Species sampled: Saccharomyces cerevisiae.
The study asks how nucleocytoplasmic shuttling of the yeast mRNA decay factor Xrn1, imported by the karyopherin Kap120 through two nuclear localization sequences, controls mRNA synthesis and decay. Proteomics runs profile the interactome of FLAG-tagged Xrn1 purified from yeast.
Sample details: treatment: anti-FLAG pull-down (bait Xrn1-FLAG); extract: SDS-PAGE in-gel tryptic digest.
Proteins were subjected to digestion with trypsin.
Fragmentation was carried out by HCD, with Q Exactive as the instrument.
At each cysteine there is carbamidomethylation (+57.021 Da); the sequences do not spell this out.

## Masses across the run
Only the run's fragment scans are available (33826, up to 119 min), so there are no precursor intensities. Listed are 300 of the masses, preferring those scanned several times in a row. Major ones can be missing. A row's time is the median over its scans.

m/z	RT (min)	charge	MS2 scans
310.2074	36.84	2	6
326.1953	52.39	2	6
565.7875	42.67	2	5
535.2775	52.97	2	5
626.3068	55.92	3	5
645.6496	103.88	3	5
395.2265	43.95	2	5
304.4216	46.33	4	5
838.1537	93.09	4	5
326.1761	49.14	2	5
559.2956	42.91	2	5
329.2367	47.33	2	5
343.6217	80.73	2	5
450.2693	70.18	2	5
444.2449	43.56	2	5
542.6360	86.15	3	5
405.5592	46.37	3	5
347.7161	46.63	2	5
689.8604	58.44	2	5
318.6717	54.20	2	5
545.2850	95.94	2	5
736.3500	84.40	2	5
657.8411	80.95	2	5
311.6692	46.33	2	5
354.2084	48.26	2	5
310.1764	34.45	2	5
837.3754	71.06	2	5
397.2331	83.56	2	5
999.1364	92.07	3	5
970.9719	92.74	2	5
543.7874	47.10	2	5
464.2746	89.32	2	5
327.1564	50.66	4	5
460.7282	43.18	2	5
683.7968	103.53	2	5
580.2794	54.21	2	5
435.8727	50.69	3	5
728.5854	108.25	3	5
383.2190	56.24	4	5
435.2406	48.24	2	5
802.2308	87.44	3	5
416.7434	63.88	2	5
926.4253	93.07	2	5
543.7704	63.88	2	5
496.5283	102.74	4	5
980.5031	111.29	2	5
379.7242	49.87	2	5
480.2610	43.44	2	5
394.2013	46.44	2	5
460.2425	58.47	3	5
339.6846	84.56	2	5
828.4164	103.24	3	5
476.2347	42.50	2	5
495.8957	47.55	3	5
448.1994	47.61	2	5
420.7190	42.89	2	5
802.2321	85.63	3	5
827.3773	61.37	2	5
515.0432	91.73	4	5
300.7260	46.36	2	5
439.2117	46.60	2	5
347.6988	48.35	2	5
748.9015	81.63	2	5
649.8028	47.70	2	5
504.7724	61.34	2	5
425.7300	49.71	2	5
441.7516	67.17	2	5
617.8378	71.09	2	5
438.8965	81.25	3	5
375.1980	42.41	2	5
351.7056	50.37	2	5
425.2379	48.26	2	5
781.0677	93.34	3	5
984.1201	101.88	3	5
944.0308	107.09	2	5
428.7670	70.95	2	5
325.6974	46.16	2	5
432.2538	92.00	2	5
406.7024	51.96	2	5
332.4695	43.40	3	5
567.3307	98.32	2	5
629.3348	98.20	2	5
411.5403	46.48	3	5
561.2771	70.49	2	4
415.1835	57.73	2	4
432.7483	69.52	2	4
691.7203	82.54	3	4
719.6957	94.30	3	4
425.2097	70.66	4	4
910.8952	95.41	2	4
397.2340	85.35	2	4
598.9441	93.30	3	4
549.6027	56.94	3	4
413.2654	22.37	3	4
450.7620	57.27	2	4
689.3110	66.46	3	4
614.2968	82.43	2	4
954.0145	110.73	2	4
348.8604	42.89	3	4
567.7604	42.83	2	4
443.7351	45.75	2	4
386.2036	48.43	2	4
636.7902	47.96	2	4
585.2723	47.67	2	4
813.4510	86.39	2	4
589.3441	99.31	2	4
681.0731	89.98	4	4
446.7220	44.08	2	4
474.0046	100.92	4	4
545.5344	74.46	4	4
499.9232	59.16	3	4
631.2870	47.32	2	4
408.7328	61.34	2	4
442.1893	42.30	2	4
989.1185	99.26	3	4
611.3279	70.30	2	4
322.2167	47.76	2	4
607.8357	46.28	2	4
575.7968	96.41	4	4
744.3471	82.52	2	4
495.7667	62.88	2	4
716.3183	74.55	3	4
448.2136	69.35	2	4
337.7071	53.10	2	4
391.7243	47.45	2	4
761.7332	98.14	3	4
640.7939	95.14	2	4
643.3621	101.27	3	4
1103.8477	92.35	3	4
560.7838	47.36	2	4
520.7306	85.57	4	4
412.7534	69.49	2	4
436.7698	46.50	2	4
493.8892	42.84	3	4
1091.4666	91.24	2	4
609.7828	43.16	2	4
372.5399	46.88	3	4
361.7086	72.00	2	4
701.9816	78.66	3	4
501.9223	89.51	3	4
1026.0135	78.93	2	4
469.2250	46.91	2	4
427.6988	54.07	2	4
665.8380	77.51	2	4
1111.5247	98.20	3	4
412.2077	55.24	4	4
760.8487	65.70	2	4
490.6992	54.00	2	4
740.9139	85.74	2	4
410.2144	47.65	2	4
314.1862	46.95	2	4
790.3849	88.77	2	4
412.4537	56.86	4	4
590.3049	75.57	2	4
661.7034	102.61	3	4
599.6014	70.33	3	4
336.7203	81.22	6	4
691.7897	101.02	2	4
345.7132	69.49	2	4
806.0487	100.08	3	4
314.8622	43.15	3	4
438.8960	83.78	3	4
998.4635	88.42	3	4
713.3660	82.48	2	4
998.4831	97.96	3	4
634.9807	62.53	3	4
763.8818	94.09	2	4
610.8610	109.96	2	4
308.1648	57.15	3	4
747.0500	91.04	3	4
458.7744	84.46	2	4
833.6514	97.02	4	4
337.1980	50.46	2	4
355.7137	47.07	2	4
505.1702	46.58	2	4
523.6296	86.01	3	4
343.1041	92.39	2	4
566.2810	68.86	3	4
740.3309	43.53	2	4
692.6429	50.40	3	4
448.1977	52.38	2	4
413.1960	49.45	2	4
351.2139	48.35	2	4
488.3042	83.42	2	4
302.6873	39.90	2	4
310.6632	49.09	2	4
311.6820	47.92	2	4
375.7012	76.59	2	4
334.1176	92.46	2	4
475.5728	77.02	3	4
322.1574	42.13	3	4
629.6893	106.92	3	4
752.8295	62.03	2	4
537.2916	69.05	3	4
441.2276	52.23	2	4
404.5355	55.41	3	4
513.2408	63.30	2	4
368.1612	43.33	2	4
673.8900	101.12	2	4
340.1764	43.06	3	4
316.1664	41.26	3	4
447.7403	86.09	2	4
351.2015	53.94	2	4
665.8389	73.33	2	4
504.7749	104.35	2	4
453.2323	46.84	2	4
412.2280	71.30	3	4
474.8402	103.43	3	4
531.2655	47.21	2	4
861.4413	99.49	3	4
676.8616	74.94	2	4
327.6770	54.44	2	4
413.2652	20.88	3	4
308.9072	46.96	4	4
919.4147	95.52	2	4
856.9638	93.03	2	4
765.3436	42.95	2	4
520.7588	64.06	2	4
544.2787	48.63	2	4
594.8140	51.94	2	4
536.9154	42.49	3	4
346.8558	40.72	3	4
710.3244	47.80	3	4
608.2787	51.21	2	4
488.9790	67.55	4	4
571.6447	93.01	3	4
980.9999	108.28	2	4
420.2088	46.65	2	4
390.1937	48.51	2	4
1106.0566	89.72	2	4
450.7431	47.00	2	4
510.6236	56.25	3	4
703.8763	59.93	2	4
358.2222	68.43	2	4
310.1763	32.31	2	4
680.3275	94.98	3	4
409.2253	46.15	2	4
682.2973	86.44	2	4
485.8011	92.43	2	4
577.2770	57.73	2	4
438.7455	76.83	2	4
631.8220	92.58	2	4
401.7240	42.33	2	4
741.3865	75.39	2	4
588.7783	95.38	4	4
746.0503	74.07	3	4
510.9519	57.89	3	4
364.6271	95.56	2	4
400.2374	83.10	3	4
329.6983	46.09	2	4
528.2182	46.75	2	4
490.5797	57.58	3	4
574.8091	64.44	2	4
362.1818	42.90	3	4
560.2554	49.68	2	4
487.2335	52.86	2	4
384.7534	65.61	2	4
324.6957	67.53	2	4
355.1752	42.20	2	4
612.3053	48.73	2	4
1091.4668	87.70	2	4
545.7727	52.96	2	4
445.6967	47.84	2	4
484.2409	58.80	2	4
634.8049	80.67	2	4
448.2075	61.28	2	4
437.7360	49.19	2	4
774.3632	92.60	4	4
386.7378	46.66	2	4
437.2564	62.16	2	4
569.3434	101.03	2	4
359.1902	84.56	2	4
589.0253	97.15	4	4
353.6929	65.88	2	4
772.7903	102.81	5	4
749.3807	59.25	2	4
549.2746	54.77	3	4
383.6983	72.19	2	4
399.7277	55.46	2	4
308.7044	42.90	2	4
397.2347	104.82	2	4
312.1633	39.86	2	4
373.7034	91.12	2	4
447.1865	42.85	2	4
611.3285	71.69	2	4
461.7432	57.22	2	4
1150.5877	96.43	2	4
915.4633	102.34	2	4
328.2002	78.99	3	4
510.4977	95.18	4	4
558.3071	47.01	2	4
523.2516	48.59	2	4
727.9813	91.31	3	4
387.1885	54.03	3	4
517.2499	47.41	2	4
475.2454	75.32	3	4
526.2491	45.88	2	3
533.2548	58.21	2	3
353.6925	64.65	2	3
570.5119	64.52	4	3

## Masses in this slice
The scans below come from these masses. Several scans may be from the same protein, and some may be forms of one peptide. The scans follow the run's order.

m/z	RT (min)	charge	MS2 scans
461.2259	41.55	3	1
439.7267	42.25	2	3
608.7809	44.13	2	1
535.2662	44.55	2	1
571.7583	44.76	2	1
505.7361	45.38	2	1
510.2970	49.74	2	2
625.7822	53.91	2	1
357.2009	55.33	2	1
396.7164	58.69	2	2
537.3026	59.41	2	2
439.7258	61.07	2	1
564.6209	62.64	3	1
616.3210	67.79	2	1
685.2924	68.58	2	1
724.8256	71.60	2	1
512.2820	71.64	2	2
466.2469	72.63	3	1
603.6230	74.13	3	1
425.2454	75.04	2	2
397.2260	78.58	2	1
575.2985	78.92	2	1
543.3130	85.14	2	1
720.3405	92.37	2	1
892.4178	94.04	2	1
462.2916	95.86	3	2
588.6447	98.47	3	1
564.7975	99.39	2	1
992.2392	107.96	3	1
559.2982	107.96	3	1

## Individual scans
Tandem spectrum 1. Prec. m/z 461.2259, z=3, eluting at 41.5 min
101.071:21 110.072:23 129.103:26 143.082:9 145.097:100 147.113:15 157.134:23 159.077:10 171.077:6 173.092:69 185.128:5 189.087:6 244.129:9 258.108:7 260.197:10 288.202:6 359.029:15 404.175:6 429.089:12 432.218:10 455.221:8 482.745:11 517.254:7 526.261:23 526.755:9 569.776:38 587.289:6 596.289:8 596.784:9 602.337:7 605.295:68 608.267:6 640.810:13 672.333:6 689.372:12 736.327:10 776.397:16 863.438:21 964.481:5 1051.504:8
Top candidate: TAASSTSSSNANRK
Match probability: 99%
Competing matches: -
Ions assigned: a2 at 145.10 | b2 at 173.09 | y12^2+ at 605.30 | y11^2+ at 569.78 | y1-H2O at 129.10 | y10^2+ at 526.26 | y8 at 863.44 | y7 at 776.40 | y1 at 147.11 | y13^2+ at 640.81 | y6 at 689.37 | y9^2+ at 482.75 | y8^2+ at 432.22 | internal AS at 159.08 | internal AA at 143.08 | b3 at 244.13 | y12-NH3^2+ at 596.78 | precursor-H2O^3+ at 455.22 | y12-H2O^2+ at 596.29 | y10 at 1051.50 | y5 at 602.34 | y10-H2O^2+ at 517.25 | internal ST-H2O at 171.08 | internal ST at 189.09 | y9 at 964.48

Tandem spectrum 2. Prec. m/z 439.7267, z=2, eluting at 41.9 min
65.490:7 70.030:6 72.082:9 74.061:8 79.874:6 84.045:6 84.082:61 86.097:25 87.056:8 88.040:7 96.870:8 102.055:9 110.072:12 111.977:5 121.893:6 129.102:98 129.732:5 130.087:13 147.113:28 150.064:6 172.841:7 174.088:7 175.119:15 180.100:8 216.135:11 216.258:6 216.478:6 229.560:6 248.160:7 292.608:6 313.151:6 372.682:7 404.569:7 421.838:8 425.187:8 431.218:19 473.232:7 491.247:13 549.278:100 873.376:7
Top candidate: unknown

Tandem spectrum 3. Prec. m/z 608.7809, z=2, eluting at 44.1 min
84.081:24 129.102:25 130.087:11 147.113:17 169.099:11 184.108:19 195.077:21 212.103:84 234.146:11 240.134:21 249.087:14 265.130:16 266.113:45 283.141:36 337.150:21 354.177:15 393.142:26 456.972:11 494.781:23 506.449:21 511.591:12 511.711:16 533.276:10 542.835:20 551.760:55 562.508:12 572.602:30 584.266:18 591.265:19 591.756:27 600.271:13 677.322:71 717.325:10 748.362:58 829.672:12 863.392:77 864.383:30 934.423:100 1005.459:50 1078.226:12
Top candidate: NPAADAGSNNASK
Match probability: 99%
Competing matches: -
Ions assigned: y10 at 934.42 | b2 at 212.10 | y9 at 863.39 | y7 at 677.32 | y8 at 748.36 | y12^2+ at 551.76 | y11 at 1005.46 | b3-NH3 at 266.11 | b3 at 283.14 | y1-H2O at 129.10 | imm(K-NH3) at 84.08 | b2-NH3 at 195.08 | b4-NH3 at 337.15 | internal PAA at 240.13 | a2 at 184.11 | y1 at 147.11 | b3-H2O at 265.13 | b4 at 354.18 | precursor-NH3^2+ at 600.27 | y1-NH3 at 130.09 | y2 at 234.15 | internal PA at 169.10

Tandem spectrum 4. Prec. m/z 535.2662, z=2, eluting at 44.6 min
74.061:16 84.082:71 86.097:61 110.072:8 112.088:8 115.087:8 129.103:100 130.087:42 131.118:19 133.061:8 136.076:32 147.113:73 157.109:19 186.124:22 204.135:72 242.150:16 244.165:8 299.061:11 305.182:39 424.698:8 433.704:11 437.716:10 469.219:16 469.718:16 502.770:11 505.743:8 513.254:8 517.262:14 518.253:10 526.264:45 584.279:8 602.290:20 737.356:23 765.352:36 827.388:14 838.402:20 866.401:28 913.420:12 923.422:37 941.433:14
Top candidate: RPSSSSYTGK
Match probability: 99%
Competing matches: -
Ions assigned: y1-H2O at 129.10 | y1 at 147.11 | y2 at 204.14 | imm(K-NH3) at 84.08 | precursor-H2O^2+ at 526.26 | y1-NH3 at 130.09 | y3 at 305.18 | b9 at 923.42 | b7 at 765.35 | imm(Y) at 136.08 | b8 at 866.40 | a7 at 737.36 | y2-H2O at 186.12 | b6 at 602.29 | a8 at 838.40 | imm(T) at 74.06 | y9 at 913.42 | b8^2+ at 433.70 | b6-H2O at 584.28 | b8-H2O^2+ at 424.70 | imm(R-NH3) at 112.09

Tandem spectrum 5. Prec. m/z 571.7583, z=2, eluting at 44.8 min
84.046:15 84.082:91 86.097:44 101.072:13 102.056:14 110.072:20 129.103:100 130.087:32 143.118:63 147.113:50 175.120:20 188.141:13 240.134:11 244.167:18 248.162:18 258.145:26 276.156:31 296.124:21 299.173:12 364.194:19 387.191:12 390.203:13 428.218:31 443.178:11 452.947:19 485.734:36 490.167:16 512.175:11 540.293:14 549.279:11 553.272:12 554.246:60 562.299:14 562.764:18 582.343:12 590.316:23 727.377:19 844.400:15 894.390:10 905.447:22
Top candidate: GDDGAHSINEK
Match probability: 99%
Competing matches: -
Ions assigned: y1-H2O at 129.10 | imm(K-NH3) at 84.08 | y1 at 147.11 | imm(L/I) at 86.10 | y9^2+ at 485.73 | y1-NH3 at 130.09 | y8^2+ at 428.22 | y2 at 276.16 | y2-H2O at 258.15 | y5 at 590.32 | imm(H) at 110.07 | y6 at 727.38 | y6^2+ at 364.19 | imm(E-H2O) at 84.05 | imm(E) at 102.06 | y3 at 390.20

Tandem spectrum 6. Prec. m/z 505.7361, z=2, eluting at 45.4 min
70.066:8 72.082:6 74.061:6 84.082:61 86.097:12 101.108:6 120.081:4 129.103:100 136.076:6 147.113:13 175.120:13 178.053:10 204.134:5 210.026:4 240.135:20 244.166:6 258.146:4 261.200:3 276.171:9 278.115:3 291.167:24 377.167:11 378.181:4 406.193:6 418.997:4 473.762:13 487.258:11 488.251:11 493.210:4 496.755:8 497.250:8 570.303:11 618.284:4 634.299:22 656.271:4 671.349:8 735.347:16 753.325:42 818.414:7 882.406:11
Top candidate: KEPYDCAK
Match probability: 99%
Competing matches: -
Ions assigned: y1-H2O at 129.10 | imm(K-NH3) at 84.08 | y6 at 753.33 | b2-H2O at 240.14 | y1 at 147.11 | y6^2+ at 377.17 | imm(P) at 70.07 | a1 at 101.11 | imm(Y) at 136.08 | y5 at 656.27 | y4 at 493.21 | y3 at 378.18 | b2 at 258.15

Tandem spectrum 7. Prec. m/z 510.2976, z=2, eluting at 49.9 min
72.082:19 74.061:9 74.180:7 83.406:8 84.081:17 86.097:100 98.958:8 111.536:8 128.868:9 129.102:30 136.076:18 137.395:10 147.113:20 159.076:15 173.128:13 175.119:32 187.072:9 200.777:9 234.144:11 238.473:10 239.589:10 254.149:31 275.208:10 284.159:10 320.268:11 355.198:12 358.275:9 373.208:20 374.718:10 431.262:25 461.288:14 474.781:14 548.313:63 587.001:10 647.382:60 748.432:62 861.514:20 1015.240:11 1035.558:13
Top candidate: ASITVSGTKR
Match probability: 99%
Competing matches: -
Ions assigned: imm(L/I) at 86.10 | y5 at 548.31 | y7 at 748.43 | y6 at 647.38 | y1 at 175.12 | b3-H2O at 254.15 | y8^2+ at 431.26 | b4 at 373.21 | y8 at 861.51 | imm(V) at 72.08 | imm(K-NH3) at 84.08 | b2 at 159.08 | y9^2+ at 474.78 | y4 at 461.29 | b4-H2O at 355.20 | y7^2+ at 374.72 | imm(T) at 74.06

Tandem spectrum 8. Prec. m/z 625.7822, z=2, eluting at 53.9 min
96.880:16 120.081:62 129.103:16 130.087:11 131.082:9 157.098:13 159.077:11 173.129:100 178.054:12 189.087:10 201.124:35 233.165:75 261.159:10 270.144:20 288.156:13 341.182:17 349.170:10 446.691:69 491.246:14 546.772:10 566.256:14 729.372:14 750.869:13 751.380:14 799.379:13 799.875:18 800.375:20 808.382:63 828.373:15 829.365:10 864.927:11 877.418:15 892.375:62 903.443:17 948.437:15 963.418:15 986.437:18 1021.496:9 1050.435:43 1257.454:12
Top candidate: SISAPM[+15.9949]ENEEK
Match probability: 90%
Competing matches: -
Ions assigned: a2 at 173.13 | y7^2+ at 446.69 | y7 at 892.38 | y9 at 1050.44 | b2 at 201.12 | b3-H2O at 270.14 | b4-H2O at 341.18 | y1-H2O at 129.10 | y7-CH4SO at 828.37 | y8 at 963.42 | b3 at 288.16 | internal SA at 159.08 | y1-NH3 at 130.09 | internal SA-CO at 131.08

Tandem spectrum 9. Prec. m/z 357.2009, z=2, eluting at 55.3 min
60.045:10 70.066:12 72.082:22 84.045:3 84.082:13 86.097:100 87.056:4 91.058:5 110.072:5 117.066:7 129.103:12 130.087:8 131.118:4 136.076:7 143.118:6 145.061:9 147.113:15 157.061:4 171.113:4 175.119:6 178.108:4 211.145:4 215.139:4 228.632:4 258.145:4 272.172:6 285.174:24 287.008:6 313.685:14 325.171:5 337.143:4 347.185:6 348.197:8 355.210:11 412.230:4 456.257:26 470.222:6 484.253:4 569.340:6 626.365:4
Top candidate: ISGTHAK
Match probability: 70%
Competing matches: -
Ions assigned: imm(L/I) at 86.10 | y4 at 456.26 | y1 at 147.11 | imm(K-NH3) at 84.08 | y1-H2O at 129.10 | y3 at 355.21 | imm(S) at 60.05 | internal SG at 145.06 | precursor-H2O^2+ at 348.20 | y1-NH3 at 130.09 | internal SG-CO at 117.07 | imm(H) at 110.07 | y4^2+ at 228.63 | b3 at 258.15

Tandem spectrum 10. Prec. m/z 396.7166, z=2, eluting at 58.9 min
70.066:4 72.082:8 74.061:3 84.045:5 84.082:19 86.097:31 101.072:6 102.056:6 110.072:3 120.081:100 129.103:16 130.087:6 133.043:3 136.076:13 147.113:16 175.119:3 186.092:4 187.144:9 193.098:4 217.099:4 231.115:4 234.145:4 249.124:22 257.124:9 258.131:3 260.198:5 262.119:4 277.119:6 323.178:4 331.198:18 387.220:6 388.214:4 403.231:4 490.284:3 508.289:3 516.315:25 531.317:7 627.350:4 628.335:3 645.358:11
Top candidate: FNSLPSK
Match probability: 90%
Competing matches: -
Ions assigned: imm(F) at 120.08 | imm(L/I) at 86.10 | imm(K-NH3) at 84.08 | y3 at 331.20 | y1 at 147.11 | y1-H2O at 129.10 | y6 at 645.36 | y5 at 531.32 | y1-NH3 at 130.09 | imm(P) at 70.07 | y2 at 234.15 | b2 at 262.12 | y6-H2O at 627.35 | y6-NH3 at 628.34

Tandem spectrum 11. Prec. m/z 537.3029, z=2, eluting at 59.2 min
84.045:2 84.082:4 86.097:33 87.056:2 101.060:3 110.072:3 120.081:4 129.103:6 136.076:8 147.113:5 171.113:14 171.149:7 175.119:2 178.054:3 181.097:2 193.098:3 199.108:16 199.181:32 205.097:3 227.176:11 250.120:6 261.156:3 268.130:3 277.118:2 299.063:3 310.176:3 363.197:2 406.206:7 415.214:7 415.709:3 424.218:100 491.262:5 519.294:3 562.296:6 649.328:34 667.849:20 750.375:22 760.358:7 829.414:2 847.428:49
Top candidate: LLPTSAQTSR
Match probability: 99%
Competing matches: -
Ions assigned: y8^2+ at 424.22 | y8 at 847.43 | y6 at 649.33 | imm(L/I) at 86.10 | a2 at 199.18 | y7 at 750.38 | internal PT at 199.11 | internal PT-CO at 171.11 | b2 at 227.18 | y8-H2O^2+ at 415.21 | y5 at 562.30 | y4 at 491.26 | y8-NH3^2+ at 415.71 | y3 at 363.20 | y1 at 175.12 | imm(Q-NH3) at 84.05 | internal PT-H2O at 181.10 | y8-H2O at 829.41

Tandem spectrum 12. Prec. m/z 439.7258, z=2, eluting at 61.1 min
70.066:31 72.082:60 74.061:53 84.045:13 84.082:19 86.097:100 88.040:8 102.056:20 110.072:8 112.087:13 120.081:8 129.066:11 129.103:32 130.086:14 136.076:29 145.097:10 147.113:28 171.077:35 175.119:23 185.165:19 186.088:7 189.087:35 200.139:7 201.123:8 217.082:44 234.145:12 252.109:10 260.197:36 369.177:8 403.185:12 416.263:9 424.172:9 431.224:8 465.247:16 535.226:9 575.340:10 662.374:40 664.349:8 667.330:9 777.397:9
Top candidate: TDSSLDLK
Match probability: 99%
Competing matches: -
Ions assigned: imm(L/I) at 86.10 | a1 at 74.06 | b2 at 217.08 | y6 at 662.37 | y2 at 260.20 | a2 at 189.09 | y1-H2O at 129.10 | y1 at 147.11 | imm(K-NH3) at 84.08 | y1-NH3 at 130.09 | internal DSSL at 403.19 | y5 at 575.34 | y7 at 777.40 | internal SL at 201.12 | imm(D) at 88.04

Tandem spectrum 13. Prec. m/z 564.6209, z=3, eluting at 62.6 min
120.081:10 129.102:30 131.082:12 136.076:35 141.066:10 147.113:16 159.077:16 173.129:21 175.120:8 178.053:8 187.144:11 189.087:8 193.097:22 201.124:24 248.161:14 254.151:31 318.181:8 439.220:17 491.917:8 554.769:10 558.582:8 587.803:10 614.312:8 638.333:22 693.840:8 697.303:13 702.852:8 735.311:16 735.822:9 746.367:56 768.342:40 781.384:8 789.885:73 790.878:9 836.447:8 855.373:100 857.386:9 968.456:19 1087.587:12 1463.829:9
Top candidate: ISSETSGGEAKDEIIR
Match probability: 90%
Competing matches: -
Ions assigned: y15^2+ at 789.89 | y14^2+ at 746.37 | b2 at 201.12 | y12^2+ at 638.33 | a2 at 173.13 | y10 at 1087.59 | y11^2+ at 587.80 | y13^2+ at 702.85 | y15-NH3^2+ at 781.38 | y13-H2O^2+ at 693.84 | y1 at 175.12

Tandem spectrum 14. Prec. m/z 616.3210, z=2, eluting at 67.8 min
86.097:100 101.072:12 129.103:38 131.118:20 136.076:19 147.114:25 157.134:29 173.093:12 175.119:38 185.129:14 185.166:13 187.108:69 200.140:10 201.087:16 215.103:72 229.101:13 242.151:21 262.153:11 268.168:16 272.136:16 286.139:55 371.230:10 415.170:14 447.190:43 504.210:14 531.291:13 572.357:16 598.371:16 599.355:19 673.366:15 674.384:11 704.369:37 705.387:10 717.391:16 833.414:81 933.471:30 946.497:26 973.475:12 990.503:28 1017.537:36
Top candidate: DVAIENNTLSR
Match probability: 99%
Competing matches: -
Ions assigned: imm(L/I) at 86.10 | y7 at 833.41 | b2 at 215.10 | a2 at 187.11 | b3 at 286.14 | y1 at 175.12 | y6 at 704.37 | y9 at 1017.54 | internal AI-CO at 157.13 | y8 at 946.50 | internal AI at 185.13 | y2 at 262.15

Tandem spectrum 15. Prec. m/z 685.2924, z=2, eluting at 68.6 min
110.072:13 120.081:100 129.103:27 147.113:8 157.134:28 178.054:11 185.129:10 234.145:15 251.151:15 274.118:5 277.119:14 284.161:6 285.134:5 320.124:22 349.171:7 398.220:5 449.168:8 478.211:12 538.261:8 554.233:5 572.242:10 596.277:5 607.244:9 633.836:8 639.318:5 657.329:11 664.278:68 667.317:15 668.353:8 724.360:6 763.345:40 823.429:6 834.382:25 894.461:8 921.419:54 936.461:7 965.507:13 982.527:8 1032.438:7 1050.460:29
Top candidate: DGFESAVGEEDSK
Match probability: 99%
Competing matches: -
Ions assigned: imm(F) at 120.08 | y6 at 664.28 | y9 at 921.42 | y7 at 763.35 | y10 at 1050.46 | y1-H2O at 129.10 | y8 at 834.38 | b3 at 320.12 | y2 at 234.15 | internal FE at 277.12 | y4 at 478.21 | b6 at 607.24 | b4 at 449.17 | y1 at 147.11 | y10-H2O at 1032.44 | y3 at 349.17

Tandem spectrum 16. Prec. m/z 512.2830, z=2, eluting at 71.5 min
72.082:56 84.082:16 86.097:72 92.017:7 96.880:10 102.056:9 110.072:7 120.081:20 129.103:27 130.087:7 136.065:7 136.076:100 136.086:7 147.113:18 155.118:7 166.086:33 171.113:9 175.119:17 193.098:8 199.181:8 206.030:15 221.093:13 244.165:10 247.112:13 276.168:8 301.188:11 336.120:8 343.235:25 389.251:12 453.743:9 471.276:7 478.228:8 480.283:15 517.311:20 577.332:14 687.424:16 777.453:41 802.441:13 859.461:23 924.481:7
Top candidate: VM[+15.9949]TVYLGPK
Match probability: 99%
Competing matches: -
Ions assigned: imm(Y) at 136.08 | imm(L/I) at 86.10 | imm(V) at 72.08 | y7 at 777.45 | y1-H2O at 129.10 | y1 at 147.11 | imm(K-NH3) at 84.08 | precursor-CH4SO^2+ at 480.28 | y5 at 577.33 | b2 at 247.11 | y3 at 301.19 | y2 at 244.17 | internal LG at 171.11 | y8-H2O^2+ at 453.74 | y1-NH3 at 130.09 | y8 at 924.48

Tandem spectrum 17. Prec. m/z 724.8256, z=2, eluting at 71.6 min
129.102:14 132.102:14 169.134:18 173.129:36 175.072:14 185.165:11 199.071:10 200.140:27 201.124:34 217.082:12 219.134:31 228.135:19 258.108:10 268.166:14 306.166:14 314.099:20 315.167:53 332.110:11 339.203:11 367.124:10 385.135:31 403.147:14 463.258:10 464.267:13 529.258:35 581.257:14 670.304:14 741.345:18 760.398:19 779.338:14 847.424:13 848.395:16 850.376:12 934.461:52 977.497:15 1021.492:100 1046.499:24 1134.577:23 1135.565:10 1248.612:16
Top candidate: EDSAPVAAGESESSL
Match probability: 98%
Competing matches: -
Ions assigned: y2-H2O at 201.12 | b4-H2O at 385.14 | y2 at 219.13 | y11 at 1046.50 | b3-H2O at 314.10 | b8 at 741.35 | b4 at 403.15 | b6-H2O at 581.26 | internal APV at 268.17 | y1 at 132.10 | y8 at 779.34 | b7 at 670.30 | y3 at 306.17 | y9 at 850.38 | a2 at 217.08 | internal APVA at 339.20 | b3 at 332.11 | internal AGE at 258.11

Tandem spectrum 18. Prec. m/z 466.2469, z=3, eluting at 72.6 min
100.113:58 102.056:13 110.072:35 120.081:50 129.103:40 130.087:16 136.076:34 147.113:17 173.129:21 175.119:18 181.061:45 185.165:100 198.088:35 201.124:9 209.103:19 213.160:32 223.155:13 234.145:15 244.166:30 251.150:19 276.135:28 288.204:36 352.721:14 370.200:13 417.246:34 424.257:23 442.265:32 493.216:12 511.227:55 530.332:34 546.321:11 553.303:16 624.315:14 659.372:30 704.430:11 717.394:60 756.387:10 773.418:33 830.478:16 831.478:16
Top candidate: HASTNINELEIR
Match probability: 99%
Competing matches: -
Ions assigned: b5 at 511.23 | y2 at 288.20 | imm(H) at 110.07 | y4 at 530.33 | y3 at 417.25 | y6 at 773.42 | y5 at 659.37 | b2 at 209.10 | y1 at 175.12 | b6 at 624.32 | imm(E) at 102.06 | b5-H2O at 493.22 | y6-NH3 at 756.39

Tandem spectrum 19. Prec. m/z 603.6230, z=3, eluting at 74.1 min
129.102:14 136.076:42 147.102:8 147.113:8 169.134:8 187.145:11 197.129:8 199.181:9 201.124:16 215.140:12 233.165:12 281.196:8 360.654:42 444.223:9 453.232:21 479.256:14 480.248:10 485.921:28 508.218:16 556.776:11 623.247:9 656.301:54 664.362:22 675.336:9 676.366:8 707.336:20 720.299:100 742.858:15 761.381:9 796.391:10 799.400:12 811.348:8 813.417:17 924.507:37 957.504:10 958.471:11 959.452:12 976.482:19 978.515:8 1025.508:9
Top candidate: QKENAIEYLPDGEM[+15.9949]R
Match probability: 90%
Competing matches: -
Ions assigned: y6 at 720.30 | y6-CH4SO at 656.30 | y6^2+ at 360.65 | imm(Y) at 136.08 | b8 at 976.48 | b7 at 813.42 | y4 at 508.22 | b8-NH3 at 959.45 | b8-H2O at 958.47 | b7-NH3 at 796.39 | y4-CH4SO at 444.22 | y5 at 623.25

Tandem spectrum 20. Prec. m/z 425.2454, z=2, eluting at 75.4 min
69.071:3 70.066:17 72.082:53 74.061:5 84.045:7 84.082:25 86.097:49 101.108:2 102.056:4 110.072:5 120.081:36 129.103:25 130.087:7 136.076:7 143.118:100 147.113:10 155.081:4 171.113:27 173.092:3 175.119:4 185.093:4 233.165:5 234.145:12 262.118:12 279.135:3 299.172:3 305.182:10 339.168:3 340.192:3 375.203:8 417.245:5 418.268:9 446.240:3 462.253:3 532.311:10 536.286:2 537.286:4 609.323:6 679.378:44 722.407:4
Top candidate: AVFNLASK
Match probability: 99%
Competing matches: -
Ions assigned: a2 at 143.12 | imm(V) at 72.08 | imm(L/I) at 86.10 | y6 at 679.38 | imm(F) at 120.08 | b2 at 171.11 | imm(K-NH3) at 84.08 | y1-H2O at 129.10 | y2 at 234.15 | internal FN at 262.12 | y5 at 532.31 | y3 at 305.18 | y1 at 147.11 | y4 at 418.27 | internal FNL at 375.20 | y1-NH3 at 130.09 | y6^2+ at 340.19 | internal FNLA at 446.24 | internal NLA at 299.17 | imm(K) at 101.11

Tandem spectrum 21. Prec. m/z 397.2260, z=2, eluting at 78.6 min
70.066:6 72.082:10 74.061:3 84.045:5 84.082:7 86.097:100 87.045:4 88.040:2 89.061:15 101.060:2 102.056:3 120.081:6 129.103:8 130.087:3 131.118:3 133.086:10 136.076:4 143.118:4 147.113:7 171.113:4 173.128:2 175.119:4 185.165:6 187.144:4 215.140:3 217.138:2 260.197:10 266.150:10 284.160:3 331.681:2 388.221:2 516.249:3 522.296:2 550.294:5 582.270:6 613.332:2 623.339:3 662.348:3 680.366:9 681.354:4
Top candidate: LGTFDLK
Match probability: 99%
Competing matches: -
Ions assigned: imm(L/I) at 86.10 | y2 at 260.20 | y6 at 680.37 | y1-H2O at 129.10 | y1 at 147.11 | imm(K-NH3) at 84.08 | imm(F) at 120.08 | b2 at 171.11 | a2 at 143.12 | y5 at 623.34 | y1-NH3 at 130.09 | y6-H2O at 662.35 | imm(T) at 74.06 | b5-H2O at 516.25 | precursor-H2O^2+ at 388.22 | y6-H2O^2+ at 331.68 | imm(D) at 88.04 | y4 at 522.30

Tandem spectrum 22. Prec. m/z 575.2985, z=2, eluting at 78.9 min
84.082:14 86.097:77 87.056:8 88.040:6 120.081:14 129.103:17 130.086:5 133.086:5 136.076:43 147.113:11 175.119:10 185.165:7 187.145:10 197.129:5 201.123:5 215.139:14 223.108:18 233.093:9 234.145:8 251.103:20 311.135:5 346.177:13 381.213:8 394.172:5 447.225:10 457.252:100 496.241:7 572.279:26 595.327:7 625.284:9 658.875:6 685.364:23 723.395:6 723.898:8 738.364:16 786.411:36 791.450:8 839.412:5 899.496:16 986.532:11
Top candidate: YSLTIDPANR
Match probability: 99%
Competing matches: -
Ions assigned: y4 at 457.25 | imm(L/I) at 86.10 | imm(Y) at 136.08 | y7 at 786.41 | y5 at 572.28 | y6 at 685.36 | b2 at 251.10 | a2 at 223.11 | y8 at 899.50 | internal LT at 215.14 | b3-H2O at 346.18 | y9 at 986.53 | b4-H2O at 447.23 | internal LT-CO at 187.15 | y1 at 175.12 | b2-H2O at 233.09 | imm(N) at 87.06 | imm(D) at 88.04 | internal SL at 201.12 | internal LT-H2O at 197.13

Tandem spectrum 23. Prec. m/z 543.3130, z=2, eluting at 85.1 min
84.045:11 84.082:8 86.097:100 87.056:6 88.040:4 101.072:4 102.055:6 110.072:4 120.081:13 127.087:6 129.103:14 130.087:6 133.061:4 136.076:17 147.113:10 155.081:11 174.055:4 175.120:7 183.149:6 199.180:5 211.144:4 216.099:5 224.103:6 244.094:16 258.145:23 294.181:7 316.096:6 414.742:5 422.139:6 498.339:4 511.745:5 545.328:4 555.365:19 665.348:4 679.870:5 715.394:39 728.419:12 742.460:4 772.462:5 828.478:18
Top candidate: SGIICGPILR
Match probability: 99%
Competing matches: -
Ions assigned: imm(L/I) at 86.10 | y6 at 715.39 | b3 at 258.15 | y5 at 555.37 | y7 at 828.48 | internal GP at 155.08 | y1 at 175.12 | internal PI-CO at 183.15 | internal GP-CO at 127.09 | y7^2+ at 414.74 | y4 at 498.34 | internal PI at 211.14

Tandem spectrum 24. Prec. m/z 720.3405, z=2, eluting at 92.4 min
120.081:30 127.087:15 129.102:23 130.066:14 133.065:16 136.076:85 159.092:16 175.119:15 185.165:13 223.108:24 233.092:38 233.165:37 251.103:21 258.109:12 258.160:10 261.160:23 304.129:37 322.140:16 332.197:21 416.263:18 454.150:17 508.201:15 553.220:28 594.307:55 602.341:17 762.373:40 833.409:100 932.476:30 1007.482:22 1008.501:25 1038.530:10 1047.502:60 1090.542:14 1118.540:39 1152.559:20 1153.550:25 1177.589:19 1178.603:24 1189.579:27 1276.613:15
Top candidate: YSAADVACWGALR
Match probability: 99%
Competing matches: -
Ions assigned: y7 at 833.41 | imm(Y) at 136.08 | y9 at 1047.50 | y6 at 762.37 | y10 at 1118.54 | b2-H2O at 233.09 | b3-H2O at 304.13 | y8 at 932.48 | y11 at 1189.58 | a2 at 223.11 | b2 at 251.10 | y4 at 416.26 | y5 at 602.34 | imm(W) at 159.09 | b3 at 322.14 | y1 at 175.12 | y12 at 1276.61 | b5 at 508.20 | internal AAD at 258.11

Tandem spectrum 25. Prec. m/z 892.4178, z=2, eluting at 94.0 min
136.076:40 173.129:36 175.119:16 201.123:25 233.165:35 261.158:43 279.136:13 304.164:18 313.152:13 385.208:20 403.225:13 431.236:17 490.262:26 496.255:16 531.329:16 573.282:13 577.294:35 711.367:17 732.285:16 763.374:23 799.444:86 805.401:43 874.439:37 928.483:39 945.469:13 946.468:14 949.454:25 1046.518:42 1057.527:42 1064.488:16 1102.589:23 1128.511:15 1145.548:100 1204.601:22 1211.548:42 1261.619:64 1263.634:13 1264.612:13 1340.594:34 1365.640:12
Top candidate: IGSSVEFDWCAVNTAK
Match probability: 90%
Competing matches: -
Ions assigned: y10 at 1211.55 | y11 at 1340.59 | y8 at 949.45 | y2-NH3 at 201.12 | y7 at 763.37 | y9 at 1064.49 | b6 at 573.28

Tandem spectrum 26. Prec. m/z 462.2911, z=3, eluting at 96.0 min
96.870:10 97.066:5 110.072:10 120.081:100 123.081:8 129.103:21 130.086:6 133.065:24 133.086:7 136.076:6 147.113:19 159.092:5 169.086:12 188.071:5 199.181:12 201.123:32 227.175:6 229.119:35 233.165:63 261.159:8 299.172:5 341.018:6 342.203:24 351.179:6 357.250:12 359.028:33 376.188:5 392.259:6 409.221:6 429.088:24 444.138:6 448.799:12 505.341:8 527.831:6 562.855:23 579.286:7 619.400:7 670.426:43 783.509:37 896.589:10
Top candidate: FIDLLLGQKPIK
Match probability: 99%
Competing matches: -
Ions assigned: imm(F) at 120.08 | a2 at 233.17 | y6 at 670.43 | y7 at 783.51 | internal ID at 229.12 | internal ID-CO at 201.12 | internal IDL at 342.20 | y10^2+ at 562.86 | y1-H2O at 129.10 | y1 at 147.11 | y3 at 357.25 | internal LL-CO at 199.18 | y8^2+ at 448.80 | y8 at 896.59 | b2 at 261.16 | y9^2+ at 505.34 | y11^2+ at 619.40 | internal LL at 227.18 | y7^2+ at 392.26 | y1-NH3 at 130.09 | b3 at 376.19 | internal LGQ at 299.17

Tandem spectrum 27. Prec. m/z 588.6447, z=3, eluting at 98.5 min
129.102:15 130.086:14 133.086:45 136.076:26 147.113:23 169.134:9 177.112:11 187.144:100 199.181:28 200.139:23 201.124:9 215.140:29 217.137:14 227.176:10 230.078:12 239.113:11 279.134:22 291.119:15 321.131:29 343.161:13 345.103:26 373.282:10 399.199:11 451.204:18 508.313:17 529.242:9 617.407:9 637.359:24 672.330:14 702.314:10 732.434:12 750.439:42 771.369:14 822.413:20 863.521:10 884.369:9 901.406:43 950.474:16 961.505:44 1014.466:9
Top candidate: IREDSANDLLELTFK
Match probability: 90%
Competing matches: -
Ions assigned: b8 at 901.41 | y6 at 750.44 | y5 at 637.36 | y1 at 147.11 | b8^2+ at 451.20 | y4 at 508.31 | y1-H2O at 129.10 | y1-NH3 at 130.09 | b6 at 672.33 | internal NDL at 343.16 | y6-H2O at 732.43 | y7 at 863.52 | b8-NH3 at 884.37

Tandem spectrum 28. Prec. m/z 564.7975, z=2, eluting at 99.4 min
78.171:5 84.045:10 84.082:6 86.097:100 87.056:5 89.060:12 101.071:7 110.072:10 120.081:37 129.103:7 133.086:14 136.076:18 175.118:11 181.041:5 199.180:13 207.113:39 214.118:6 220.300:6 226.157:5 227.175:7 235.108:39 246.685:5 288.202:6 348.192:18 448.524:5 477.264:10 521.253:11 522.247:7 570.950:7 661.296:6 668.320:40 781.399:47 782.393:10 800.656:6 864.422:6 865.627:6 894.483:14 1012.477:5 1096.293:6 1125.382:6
Top candidate: SFIIFSCVR
Match probability: 99%
Competing matches: -
Ions assigned: imm(L/I) at 86.10 | y6 at 781.40 | y5 at 668.32 | a2 at 207.11 | b2 at 235.11 | imm(F) at 120.08 | b3 at 348.19 | y7 at 894.48 | internal II-CO at 199.18 | y1 at 175.12 | y4 at 521.25 | internal II at 227.18

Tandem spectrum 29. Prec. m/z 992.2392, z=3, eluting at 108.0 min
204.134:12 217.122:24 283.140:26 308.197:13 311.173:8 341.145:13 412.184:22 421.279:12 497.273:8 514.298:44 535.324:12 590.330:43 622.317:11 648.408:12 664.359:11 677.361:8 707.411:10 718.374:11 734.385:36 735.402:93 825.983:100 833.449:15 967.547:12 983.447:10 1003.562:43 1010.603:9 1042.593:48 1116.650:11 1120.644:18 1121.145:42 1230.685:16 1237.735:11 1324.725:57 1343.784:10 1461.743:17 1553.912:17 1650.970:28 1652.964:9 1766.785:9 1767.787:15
Top candidate: APNEPLLPPLPGQPPLINIGLVGYPNVGK
Match probability: 90%
Competing matches: -
Ions assigned: y16^2+ at 825.98 | b7 at 735.40 | b13 at 1324.73 | b10 at 1042.59 | y5 at 514.30 | y10 at 1003.56 | internal PPLPGQ at 590.33 | y22^2+ M+1 at 1121.15 | y7 at 734.39 | y16 at 1650.97 | b3 at 283.14 | b4 at 412.18 | y22^2+ at 1120.64 | y15 at 1553.91 | y12 at 1230.69 | y8 at 833.45 | internal LPP at 308.20 | internal PNE at 341.15 | internal PLLP at 421.28 | y2 at 204.13 | internal PPLINI at 648.41 | internal PPLIN at 535.32 | b6 at 622.32 | b7-NH3 at 718.37 | y11 at 1116.65 | a7 at 707.41 | y13 at 1343.78 | y5-NH3 at 497.27 | y6 at 677.36 | internal PNV at 311.17

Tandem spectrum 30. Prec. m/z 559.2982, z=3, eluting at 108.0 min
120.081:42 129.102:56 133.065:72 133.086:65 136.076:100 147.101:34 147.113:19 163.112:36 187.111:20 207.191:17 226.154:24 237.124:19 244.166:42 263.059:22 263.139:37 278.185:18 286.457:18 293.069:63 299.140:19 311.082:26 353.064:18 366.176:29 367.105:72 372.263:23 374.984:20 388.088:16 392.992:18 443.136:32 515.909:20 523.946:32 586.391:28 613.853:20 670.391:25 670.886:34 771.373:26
Top candidate: unidentified

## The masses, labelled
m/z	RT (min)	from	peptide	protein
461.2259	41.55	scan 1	TAASSTSSSNANRK	SRO9
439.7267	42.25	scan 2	unassigned	-
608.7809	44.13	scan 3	NPAADAGSNNASK	NEW1
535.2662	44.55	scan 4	RPSSSSYTGK	KSP1
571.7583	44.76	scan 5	GDDGAHSINEK	DUG1
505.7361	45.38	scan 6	KEPYDCAK	KSP1
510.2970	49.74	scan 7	ASITVSGTKR	SRO9
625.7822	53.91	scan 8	SISAPM[+15.9949]ENEEK	GIN4
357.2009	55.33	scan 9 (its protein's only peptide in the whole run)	ISGTHAK (uncertain)	MSS1, if the peptide is right (rests on one peptide)
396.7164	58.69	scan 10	FNSLPSK	MSL5
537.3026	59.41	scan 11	LLPTSAQTSR	ECM32
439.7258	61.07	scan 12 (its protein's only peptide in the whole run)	TDSSLDLK	YNL050C (rests on one peptide)
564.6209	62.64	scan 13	ISSETSGGEAKDEIIR	HPR1
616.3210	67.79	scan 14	DVAIENNTLSR	RRP43
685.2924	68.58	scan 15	DGFESAVGEEDSK	SRO9
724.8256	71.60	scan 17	EDSAPVAAGESESSL	SRO9
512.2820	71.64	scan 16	VM[+15.9949]TVYLGPK	ERG11
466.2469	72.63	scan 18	HASTNINELEIR	CPA2
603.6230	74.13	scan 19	QKENAIEYLPDGEM[+15.9949]R	LSG1
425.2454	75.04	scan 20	AVFNLASK	CPA2
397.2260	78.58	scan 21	LGTFDLK	MUD2
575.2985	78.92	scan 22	YSLTIDPANR	KSP1
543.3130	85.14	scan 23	SGIICGPILR	YGR266W
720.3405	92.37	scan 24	YSAADVACWGALR	GUS1
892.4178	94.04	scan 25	IGSSVEFDWCAVNTAK	CPA2
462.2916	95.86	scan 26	FIDLLLGQKPIK	ECM32
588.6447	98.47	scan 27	IREDSANDLLELTFK	NEW1
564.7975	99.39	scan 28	SFIIFSCVR	ECM32
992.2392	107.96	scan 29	APNEPLLPPLPGQPPLINIGLVGYPNVGK	LSG1
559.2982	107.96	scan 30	unassigned	-

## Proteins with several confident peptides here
- Scans 1, 7, 15 and 17: 4 peptides of RNA-binding protein SRO9 (SRO9, P25567). These scans cover residues 85-94, 114-127, 144-156 and 420-434 of its 434 residues.
- Scans 3 and 27: 2 peptides of [NU+] prion formation protein 1 (NEW1, Q08972). These scans cover residues 33-45 and 294-308 of its 1196 residues.
- Scans 4, 6 and 22: 3 peptides of Serine/threonine-protein kinase KSP1 (KSP1, P38691). These scans cover residues 262-269, 326-335 and 589-598 of its 1029 residues.
- Scans 11, 26 and 28: 3 peptides of Putative ATP-dependent RNA helicase ECM32 (ECM32, P32644). These scans cover residues 601-610, 623-634 and 1050-1058 of its 1121 residues.
- Scans 18, 20 and 25: 3 peptides of Carbamoyl phosphate synthase arginine-specific large chain (CPA2, P03965). These scans cover residues 523-534, 591-606 and 1040-1047 of its 1118 residues.
- Scans 19 and 29: 2 peptides of Large subunit GTPase 1 (LSG1, P53145). These scans cover residues 38-52 and 321-349 of its 640 residues.